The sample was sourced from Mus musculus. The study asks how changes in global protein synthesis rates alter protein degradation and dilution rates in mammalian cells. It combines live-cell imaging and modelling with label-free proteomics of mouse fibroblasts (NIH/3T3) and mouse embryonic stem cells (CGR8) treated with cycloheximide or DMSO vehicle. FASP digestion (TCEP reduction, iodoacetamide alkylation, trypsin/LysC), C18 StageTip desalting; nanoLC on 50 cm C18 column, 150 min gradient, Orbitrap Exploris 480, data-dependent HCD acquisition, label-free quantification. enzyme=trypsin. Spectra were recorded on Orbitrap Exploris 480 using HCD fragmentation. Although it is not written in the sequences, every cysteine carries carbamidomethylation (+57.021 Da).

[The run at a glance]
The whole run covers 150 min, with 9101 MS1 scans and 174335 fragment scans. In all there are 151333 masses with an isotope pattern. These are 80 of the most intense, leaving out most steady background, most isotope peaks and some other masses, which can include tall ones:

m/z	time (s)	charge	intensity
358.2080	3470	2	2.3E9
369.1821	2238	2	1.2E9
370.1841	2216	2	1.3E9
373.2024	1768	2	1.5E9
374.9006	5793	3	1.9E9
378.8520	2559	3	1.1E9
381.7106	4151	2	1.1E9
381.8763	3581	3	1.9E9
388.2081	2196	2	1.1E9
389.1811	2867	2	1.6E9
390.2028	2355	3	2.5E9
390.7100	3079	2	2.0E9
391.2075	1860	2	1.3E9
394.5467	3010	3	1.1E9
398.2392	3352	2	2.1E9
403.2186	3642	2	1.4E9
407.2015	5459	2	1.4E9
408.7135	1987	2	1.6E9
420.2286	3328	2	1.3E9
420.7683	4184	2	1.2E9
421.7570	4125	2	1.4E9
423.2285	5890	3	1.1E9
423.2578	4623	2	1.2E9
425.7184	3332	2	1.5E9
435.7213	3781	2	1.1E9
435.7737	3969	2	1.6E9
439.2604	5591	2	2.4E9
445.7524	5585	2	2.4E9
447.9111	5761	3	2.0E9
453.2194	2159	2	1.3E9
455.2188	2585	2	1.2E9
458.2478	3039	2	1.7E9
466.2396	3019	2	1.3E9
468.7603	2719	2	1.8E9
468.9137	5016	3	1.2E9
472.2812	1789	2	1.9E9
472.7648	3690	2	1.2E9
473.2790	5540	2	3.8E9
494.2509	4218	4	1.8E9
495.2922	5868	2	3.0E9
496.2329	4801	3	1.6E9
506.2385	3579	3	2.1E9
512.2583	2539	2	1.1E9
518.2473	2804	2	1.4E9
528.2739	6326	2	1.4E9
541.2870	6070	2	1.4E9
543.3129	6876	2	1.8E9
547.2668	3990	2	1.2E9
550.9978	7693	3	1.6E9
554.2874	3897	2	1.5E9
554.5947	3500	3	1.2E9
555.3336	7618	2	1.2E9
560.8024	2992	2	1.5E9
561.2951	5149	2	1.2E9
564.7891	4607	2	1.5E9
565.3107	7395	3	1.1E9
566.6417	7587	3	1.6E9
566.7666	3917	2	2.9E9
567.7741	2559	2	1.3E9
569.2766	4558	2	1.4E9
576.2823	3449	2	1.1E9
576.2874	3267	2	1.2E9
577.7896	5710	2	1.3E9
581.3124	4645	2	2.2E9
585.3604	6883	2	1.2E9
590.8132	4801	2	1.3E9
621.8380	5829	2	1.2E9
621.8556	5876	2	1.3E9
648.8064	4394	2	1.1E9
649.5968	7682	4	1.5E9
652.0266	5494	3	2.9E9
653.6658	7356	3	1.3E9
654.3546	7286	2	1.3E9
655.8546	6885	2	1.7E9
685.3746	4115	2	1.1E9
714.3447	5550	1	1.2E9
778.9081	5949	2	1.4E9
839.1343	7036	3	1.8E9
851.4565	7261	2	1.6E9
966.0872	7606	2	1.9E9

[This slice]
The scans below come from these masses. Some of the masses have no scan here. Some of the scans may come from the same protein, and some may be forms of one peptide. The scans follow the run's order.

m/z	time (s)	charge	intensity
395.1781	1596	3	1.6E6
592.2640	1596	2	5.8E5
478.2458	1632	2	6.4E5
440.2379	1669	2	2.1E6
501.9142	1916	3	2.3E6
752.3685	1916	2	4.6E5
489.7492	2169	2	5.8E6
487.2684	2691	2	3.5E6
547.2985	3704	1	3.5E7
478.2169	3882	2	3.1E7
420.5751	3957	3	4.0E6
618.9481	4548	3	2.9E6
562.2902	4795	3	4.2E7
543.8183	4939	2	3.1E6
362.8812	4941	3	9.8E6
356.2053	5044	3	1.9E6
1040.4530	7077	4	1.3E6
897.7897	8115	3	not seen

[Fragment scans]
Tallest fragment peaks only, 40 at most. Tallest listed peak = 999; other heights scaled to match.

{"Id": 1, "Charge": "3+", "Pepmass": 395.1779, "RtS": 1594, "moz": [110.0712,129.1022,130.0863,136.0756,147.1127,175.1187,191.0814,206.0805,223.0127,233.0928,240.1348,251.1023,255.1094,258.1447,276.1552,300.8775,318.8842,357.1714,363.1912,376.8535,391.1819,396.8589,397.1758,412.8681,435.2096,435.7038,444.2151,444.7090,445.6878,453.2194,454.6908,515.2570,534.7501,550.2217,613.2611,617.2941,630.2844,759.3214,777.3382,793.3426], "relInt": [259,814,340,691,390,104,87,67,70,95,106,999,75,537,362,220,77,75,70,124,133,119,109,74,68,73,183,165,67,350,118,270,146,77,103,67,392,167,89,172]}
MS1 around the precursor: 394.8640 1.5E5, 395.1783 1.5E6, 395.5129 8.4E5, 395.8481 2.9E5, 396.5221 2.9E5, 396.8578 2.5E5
Fragment matches:
- 251.10: a2
- 129.10: y1-H2O
- 136.08: immonium Y
- 258.14: y2-H2O
- 147.11: y1
- 276.16: y2
- 453.22: y7 2+
- 130.09: y1-NH3
- 515.26: internal DRDK
- 444.22: y7-H2O 2+
- 793.34: b6
- 444.71: y7-NH3 2+
- 534.75: y8 2+
- 391.18: y3
- 454.69: b7 2+
- 397.18: b6 2+
- 550.22: b4
- 445.69: b7-H2O 2+
Proposed peptide: DYDRDKDEK, 0.99

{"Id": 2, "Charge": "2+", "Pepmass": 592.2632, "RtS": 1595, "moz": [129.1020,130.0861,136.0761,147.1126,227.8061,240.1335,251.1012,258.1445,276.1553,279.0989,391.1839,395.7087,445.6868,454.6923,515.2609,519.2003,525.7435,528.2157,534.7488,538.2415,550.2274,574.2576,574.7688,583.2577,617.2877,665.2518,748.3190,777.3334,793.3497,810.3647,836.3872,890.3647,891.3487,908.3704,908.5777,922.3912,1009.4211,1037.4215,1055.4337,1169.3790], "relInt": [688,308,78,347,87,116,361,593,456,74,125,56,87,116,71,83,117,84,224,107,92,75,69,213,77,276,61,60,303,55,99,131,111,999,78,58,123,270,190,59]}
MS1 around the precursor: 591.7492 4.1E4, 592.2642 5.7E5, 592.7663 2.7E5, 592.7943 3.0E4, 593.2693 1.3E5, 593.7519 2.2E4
Same neutral mass as scan 1, at another charge and at about the same time. Shared peaks include scan 1's b4, b6, b7 2+, y1, y2, y3 and y8 2+.
Fragment matches:
- 908.37: b7
- 129.10: y1-H2O
- 258.14: y2-H2O
- 276.16: y2
- 251.10: a2
- 147.11: y1
- 130.09: y1-NH3
- 793.35: b6
- 665.25: b5
- 1037.42: b8
- 534.75: y8 2+
- 583.26: precursor-H2O 2+
- 890.36: b7-H2O
- 391.18: y3
- 1009.42: a8
- 525.74: y8-H2O 2+
- 454.69: b7 2+
- 891.35: b7-NH3
- 550.23: b4
- 445.69: b7-H2O 2+
- 136.08: immonium Y
- 617.29: y5-NH3
- 279.10: b2
- 515.26: internal DRDK
- 395.71: y6 2+
Proposed peptide: DYDRDKDEK, 0.99

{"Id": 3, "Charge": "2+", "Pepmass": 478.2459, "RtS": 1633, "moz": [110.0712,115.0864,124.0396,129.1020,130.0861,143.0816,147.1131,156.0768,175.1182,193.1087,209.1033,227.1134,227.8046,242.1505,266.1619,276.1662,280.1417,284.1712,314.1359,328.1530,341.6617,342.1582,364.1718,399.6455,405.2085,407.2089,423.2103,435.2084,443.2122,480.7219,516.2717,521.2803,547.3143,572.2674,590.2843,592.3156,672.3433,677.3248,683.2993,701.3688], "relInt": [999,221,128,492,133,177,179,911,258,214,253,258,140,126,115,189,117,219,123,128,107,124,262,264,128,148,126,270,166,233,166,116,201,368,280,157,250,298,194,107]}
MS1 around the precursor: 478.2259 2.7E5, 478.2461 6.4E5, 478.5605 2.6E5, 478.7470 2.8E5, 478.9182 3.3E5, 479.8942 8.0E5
Fragment matches:
- 110.07: immonium H
- 156.08: y1
- 572.27: y5
- 435.21: y4
- 364.17: y3
- 227.11: y2
- 209.10: y2-H2O
- 115.09: a2
- 683.30: y6-NH3
- 143.08: b2
- 592.32: b6
- 407.21: y7 2+
- 242.15: internal LQ
- 280.14: internal AHA
- 521.28: b5
Proposed peptide: AALQHAHAH, 0.99

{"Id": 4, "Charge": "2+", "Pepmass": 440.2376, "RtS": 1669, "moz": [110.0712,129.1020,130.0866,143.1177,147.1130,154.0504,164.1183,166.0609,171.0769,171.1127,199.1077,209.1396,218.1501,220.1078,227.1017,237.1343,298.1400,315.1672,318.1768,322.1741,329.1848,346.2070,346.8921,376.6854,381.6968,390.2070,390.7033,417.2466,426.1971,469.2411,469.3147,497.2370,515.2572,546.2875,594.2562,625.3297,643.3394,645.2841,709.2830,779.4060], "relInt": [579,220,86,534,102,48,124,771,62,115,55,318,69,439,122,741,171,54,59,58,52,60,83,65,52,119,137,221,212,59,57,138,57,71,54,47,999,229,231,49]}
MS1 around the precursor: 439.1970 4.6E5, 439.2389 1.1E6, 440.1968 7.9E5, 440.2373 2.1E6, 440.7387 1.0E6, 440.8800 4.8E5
Fragment matches:
- 643.34: y6
- 237.13: b2
- 110.07: immonium H
- 209.14: a2
- 417.25: y4
- 129.10: y1-H2O
- 426.20: internal PEAQ
- 298.14: internal PEA
- 497.24: internal PEAQA
- 390.70: y7 2+
- 227.10: internal PE
- 147.11: y1
- 130.09: y1-NH3
- 546.29: y5
- 218.15: y2
- 346.21: y3
- 322.17: y6 2+
- 199.11: internal PE-CO
- 381.70: y7-H2O 2+
- 329.18: y3-NH3
- 625.33: y6-H2O
Proposed peptide: VHPEAQAK, 0.99

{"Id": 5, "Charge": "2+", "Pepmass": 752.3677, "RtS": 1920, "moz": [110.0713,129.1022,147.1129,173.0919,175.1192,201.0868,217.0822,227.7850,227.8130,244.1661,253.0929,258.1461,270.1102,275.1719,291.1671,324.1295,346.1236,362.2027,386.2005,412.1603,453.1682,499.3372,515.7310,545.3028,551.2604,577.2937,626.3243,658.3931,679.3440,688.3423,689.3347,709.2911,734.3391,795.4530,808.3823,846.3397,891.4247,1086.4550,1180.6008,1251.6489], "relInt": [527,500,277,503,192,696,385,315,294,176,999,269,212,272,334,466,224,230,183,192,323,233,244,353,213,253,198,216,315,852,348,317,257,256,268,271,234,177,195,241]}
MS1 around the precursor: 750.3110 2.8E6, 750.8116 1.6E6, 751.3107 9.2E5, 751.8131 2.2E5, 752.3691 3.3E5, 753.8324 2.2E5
Fragment matches:
- 253.09: b2
- 201.09: internal AE
- 110.07: immonium H
- 173.09: internal AE-CO
- 129.10: y1-H2O
- 324.13: b3
- 545.30: y5
- 453.17: b4
- 709.29: b6
- 147.11: y1
- 275.17: y2
- 846.34: b7
- 258.15: y2-NH3
- 795.45: y7
- 515.73: b9 2+
- 1251.65: y11
- 658.39: y6
- 551.26: b10 2+
- 626.32: y11 2+
- 1180.60: y10
- 386.20: y3-NH3
Proposed peptide: DHAEQQHIAAQQK, 0.99

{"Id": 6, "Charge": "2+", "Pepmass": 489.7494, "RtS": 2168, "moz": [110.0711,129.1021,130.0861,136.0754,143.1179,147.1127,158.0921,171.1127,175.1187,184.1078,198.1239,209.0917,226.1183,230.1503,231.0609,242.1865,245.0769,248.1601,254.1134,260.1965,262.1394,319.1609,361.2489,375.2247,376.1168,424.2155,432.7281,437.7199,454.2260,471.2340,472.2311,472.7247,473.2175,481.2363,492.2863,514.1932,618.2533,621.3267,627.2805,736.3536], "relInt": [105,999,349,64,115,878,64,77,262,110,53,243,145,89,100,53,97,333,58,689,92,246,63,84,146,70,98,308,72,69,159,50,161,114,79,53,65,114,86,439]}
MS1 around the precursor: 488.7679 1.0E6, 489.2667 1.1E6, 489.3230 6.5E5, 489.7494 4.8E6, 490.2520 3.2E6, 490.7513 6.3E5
Fragment matches:
- 129.10: y1-H2O
- 147.11: y1
- 736.35: y6
- 130.09: y1-NH3
- 248.16: y2
- 376.12: internal DEM
- 226.12: b2-NH3
- 481.24: precursor-NH3 2+
- 621.33: y5
- 432.73: y7 2+
- 230.15: y2-H2O
- 492.29: y4
- 424.22: y7-NH3 2+
- 618.25: b5
Proposed peptide: NKDEMLTK, 0.99

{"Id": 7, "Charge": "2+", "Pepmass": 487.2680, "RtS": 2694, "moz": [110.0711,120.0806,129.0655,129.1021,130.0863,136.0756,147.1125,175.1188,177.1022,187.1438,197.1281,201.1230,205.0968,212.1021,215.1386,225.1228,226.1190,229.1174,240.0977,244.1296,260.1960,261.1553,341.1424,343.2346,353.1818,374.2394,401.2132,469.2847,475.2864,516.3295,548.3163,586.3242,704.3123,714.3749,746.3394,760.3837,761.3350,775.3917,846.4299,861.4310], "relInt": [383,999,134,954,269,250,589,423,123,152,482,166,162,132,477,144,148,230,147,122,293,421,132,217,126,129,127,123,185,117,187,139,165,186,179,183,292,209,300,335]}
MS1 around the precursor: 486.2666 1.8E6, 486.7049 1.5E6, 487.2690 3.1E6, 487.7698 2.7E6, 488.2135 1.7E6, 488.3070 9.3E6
Fragment matches:
- 129.10: y1-H2O
- 147.11: y1
- 215.14: a2
- 261.16: y2
- 130.09: y1-NH3
- 714.37: y6-NH3
- 475.29: y4
- 225.12: b2-H2O
- 586.32: y5-NH3
- 374.24: y3
- 353.18: b3-H2O
- 244.13: y2-NH3
Proposed peptide: ELQQTINK, 0.99

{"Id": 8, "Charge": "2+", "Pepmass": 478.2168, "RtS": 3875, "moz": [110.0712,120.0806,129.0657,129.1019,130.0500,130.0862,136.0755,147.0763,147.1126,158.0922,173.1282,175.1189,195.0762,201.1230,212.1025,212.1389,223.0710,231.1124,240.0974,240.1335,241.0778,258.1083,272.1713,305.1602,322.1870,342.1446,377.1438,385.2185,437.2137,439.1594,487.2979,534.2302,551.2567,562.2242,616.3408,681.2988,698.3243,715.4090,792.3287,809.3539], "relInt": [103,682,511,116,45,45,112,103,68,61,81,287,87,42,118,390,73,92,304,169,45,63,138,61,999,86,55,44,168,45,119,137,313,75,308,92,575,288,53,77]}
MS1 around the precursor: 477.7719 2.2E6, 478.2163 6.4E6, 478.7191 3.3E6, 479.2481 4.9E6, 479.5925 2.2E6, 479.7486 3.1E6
Fragment matches:
- 322.19: y2
- 120.08: immonium F
- 698.32: y5
- 551.26: y4
- 240.10: b2-H2O
- 175.12: y1
- 437.21: y3
- 534.23: y4-NH3
- 681.30: y5-NH3
- 809.35: y6-NH3
- 258.11: b2
- 158.09: y1-NH3
- 305.16: y2-NH3
- 377.14: internal FND
Proposed peptide: EQFNDFR, 0.99

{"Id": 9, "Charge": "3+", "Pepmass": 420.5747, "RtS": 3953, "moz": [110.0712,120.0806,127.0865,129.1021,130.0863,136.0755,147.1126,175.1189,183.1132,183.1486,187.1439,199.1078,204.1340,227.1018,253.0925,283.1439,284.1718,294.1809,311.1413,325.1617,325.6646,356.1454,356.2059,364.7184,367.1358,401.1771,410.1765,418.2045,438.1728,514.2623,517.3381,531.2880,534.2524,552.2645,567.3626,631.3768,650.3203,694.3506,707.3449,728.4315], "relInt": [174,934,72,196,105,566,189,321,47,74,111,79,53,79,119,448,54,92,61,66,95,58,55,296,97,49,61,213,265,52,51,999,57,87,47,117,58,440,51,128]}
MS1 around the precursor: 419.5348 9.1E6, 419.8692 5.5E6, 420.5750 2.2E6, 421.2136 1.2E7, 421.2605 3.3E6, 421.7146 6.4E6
Fragment matches:
- 129.10: y1-H2O
- 147.11: y1
- 110.07: immonium H
- 130.09: y1-NH3
- 183.15: a2
- 284.17: y2
- 567.36: y5
Proposed peptide: LPPEQGAGLLHK, 0.85

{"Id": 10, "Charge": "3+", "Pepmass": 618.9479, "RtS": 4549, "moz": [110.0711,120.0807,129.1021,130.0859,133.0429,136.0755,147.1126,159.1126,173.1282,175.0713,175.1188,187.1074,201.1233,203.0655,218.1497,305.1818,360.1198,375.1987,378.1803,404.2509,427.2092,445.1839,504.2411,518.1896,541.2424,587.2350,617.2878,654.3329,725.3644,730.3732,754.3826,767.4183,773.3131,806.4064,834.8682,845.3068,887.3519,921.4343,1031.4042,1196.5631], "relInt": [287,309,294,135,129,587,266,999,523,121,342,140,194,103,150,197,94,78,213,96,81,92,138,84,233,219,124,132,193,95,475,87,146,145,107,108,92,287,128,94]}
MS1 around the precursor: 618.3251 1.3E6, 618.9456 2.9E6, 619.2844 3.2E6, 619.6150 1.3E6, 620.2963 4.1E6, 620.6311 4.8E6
Fragment matches:
- 159.11: a2
- 136.08: immonium Y
- 129.10: y1-H2O
- 110.07: immonium H
- 147.11: y1
- 541.24: y4
- 378.18: y3
- 201.12: y2-NH3
- 725.36: y6
- 218.15: y2
- 773.31: b8
- 187.11: b2
- 130.09: y1-NH3
- 654.33: y5
- 133.04: immonium C(cam)
- 1031.40: b10
- 834.87: y15 2+
- 1196.56: y11
Proposed peptide: SVYDGHGGEEVALYCAK, 0.99

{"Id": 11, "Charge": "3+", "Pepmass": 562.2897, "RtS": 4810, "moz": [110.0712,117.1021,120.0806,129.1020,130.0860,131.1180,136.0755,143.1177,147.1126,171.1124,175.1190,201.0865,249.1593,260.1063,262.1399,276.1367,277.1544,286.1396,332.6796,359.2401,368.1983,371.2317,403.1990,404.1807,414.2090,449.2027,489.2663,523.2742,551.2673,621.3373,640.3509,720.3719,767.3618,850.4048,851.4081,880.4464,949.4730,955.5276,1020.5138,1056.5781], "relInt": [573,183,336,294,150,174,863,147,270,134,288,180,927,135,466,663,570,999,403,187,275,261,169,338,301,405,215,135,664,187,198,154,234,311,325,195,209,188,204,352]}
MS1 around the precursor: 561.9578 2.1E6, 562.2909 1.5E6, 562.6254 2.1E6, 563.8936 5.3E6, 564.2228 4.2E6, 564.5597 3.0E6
Fragment matches: none made
Proposed peptide: none found
Part of the spectrum fits: RGEAHLAVNDFDLAR (3+, m/z 561.96): y1 175.12, y3 359.24, b4 414.21, b5 551.27, y5 621.34, y7 850.40, y8 949.47, y9 1020.51

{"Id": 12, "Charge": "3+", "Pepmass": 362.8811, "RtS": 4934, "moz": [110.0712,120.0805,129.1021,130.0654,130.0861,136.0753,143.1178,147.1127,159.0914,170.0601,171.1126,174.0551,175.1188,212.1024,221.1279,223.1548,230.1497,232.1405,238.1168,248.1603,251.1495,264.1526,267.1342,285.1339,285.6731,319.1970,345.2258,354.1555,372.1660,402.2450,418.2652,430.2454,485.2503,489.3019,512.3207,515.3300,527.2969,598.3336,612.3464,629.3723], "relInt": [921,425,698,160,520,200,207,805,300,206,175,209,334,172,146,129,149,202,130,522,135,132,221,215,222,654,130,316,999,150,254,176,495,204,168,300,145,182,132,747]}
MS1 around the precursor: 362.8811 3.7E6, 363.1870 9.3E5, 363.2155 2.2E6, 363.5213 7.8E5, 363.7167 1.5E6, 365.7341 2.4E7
Fragment matches:
- 372.17: b3
- 110.07: immonium H
- 147.11: y1
- 129.10: y1-H2O
- 319.20: y3
- 248.16: y2
- 130.09: y1-NH3
- 485.25: b4
- 120.08: immonium F
- 354.16: b3-H2O
- 418.27: y4
- 285.13: internal FH
- 143.12: internal AV-CO
- 489.30: y5
- 598.33: b5
- 171.11: internal AV
- 230.15: y2-H2O
- 251.15: internal HI
- 223.15: internal HI-CO
Proposed peptide: SFHILAVATK, 0.99

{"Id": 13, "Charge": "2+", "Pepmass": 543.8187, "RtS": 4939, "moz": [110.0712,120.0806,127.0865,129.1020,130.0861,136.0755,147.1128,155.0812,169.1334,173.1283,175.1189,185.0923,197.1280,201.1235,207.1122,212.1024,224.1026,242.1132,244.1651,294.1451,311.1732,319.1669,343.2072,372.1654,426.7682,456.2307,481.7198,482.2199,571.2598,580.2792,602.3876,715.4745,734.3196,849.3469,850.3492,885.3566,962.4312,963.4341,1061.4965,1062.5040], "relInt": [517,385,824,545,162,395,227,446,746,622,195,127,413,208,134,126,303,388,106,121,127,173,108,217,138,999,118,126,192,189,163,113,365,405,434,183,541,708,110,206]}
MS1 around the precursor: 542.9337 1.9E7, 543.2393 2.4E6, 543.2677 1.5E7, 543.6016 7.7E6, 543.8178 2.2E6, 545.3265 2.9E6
Fragment matches:
- 129.10: y1-H2O
- 110.07: immonium H
- 120.08: immonium F
- 147.11: y1
- 372.17: b3
- 602.39: y6
- 130.09: y1-NH3
- 426.77: y8 2+
- 207.11: a2
- 715.47: y7
Proposed peptide: SFHILAVATK, 0.90
Further peaks fit a co-eluting peptide: GPSLNPVLDYDHGSR (3+, m/z 542.93): b2 155.08, y1 175.12, b3 242.11, y4 456.23, y5 571.26, y6 734.32, y7 849.35, y8 962.43, y9 1061.50

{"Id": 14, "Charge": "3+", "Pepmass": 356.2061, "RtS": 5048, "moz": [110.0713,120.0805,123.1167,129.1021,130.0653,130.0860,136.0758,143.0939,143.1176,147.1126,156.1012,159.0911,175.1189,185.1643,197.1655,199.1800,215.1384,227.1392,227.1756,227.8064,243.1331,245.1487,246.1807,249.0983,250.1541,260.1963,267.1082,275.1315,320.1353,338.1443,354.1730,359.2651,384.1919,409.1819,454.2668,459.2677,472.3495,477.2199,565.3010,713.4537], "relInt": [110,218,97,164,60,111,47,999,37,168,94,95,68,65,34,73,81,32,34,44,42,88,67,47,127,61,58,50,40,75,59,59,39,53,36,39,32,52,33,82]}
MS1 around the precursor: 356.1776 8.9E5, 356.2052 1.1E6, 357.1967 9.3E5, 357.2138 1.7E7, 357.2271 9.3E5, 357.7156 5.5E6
Fragment matches:
- 147.11: y1
- 129.10: y1-H2O
- 130.09: y1-NH3
- 110.07: immonium H
- 159.09: immonium W
- 338.14: b3
- 246.18: y2
- 359.27: y3
- 267.11: b2
- 409.18: b4
- 249.10: b2-H2O
- 320.14: b3-H2O
- 472.35: y4
Proposed peptide: EHAAWLLVK, 0.99

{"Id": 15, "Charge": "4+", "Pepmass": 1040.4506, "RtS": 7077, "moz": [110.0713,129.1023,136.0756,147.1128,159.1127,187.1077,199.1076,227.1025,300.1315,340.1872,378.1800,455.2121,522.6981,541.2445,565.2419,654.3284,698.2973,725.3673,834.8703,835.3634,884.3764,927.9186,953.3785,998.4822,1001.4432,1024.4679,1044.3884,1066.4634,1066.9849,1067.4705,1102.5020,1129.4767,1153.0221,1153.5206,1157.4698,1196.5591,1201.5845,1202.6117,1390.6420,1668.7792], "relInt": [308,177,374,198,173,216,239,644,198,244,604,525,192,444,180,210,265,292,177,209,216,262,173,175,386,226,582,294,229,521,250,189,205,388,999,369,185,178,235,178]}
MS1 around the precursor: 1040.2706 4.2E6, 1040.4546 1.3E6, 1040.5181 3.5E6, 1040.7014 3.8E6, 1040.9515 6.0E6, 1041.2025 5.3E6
Compared with scan 10, the neutral mass is about 2303.95 Da heavier. Shared peaks include scan 10's y1, y3, y4, y5, y6, y11 and y15 2+.
Fragment matches:
- 1157.47: b10
- 227.10: internal PE
- 378.18: y3
- 1044.39: b9
- 455.21: internal PELD
- 541.24: y4
- 1153.52: y21 2+ iso1
- 1001.44: y18 2+
- 136.08: immonium Y
- 1196.56: y11
- 110.07: immonium H
- 725.37: y6
- 698.30: internal PELDNE
- 927.92: y17 2+
- 1102.50: y20 2+
- 340.19: internal IPE
- 199.11: internal PE-CO
- 1390.64: y13
- 1066.98: y19 2+
- 187.11: b2
- 654.33: y5
- 1153.02: y21 2+
- 147.11: y1
- 522.70: b9 2+
- 1129.48: a10
- 129.10: y1-H2O
- 834.87: y15 2+
- 159.11: a2
Proposed peptide: VSMEDAHNCIPELDNETAMFSVYDGHGGEEVALYCAK, 0.90

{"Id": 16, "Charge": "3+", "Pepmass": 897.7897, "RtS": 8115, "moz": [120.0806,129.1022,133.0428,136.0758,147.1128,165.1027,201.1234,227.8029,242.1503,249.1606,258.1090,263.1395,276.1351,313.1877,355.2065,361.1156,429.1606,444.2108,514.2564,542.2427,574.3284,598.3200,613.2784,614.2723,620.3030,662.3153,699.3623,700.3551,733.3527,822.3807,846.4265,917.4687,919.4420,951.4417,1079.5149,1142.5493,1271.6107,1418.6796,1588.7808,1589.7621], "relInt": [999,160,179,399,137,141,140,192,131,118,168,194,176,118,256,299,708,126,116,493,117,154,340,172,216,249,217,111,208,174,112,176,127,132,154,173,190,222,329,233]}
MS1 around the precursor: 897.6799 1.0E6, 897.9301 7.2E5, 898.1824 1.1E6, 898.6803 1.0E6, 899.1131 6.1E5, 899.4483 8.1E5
Fragment matches:
- 120.08: immonium F
- 133.04: immonium C(cam)
- 129.10: y1-H2O
- 1079.51: y8
- 147.11: y1
- 951.44: y7
- 313.19: b3
- 574.33: y4
Proposed peptide: QALLGEIVDISCAQLQDFDWQLK selected as M+1, 0.60

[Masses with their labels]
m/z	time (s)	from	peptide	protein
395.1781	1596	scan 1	DYDRDKDEK	Rcn1
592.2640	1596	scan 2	DYDRDKDEK	Rcn1
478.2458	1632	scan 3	AALQHAHAH	Inip
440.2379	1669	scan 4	VHPEAQAK	Psme1
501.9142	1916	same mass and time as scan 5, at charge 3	DHAEQQHIAAQQK	Inip
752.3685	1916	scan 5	DHAEQQHIAAQQK	Inip
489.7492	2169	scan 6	NKDEMLTK	Rcn1
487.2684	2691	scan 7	ELQQTINK	Pus10 (or a close relative)
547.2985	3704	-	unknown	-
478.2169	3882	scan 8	EQFNDFR	Rcn1
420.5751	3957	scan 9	LPPEQGAGLLHK	Commd8
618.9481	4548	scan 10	SVYDGHGGEEVALYCAK	Ppm1g
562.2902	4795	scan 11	unknown	-
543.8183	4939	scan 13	SFHILAVATK	Seh1l
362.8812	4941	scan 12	SFHILAVATK	Seh1l
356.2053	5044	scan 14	EHAAWLLVK	Pus10
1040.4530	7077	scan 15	VSMEDAHNCIPELDNETAMFSVYDGHGGEEVALYCAK	Ppm1g
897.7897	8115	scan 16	QALLGEIVDISCAQLQDFDWQLK selected as M+1 (uncertain)	Commd8, if the peptide is right

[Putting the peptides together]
- Scans 1, 2, 6 and 8: 3 peptides of Reticulocalbin-1 (Rcn1, Q05186). These scans cover residues 120-128, 244-250 and 289-296 of its 325 residues.
- Scans 3 and 5: 2 peptides of SOSS complex subunit C (Inip, Q3TXT3). These scans cover residues 57-78 of its 104 residues.
- Scans 7 and 14: 2 peptides of tRNA pseudouridine synthase Pus10 (Pus10, Q9D3U0). These scans cover residues 154-162 and 373-380 of its 527 residues. 1 of the peptides could also come from a close relative.
- Scans 10 and 15: 2 peptides of Protein phosphatase 1G (Ppm1g, Q61074). These scans cover residues 37-73 of its 542 residues.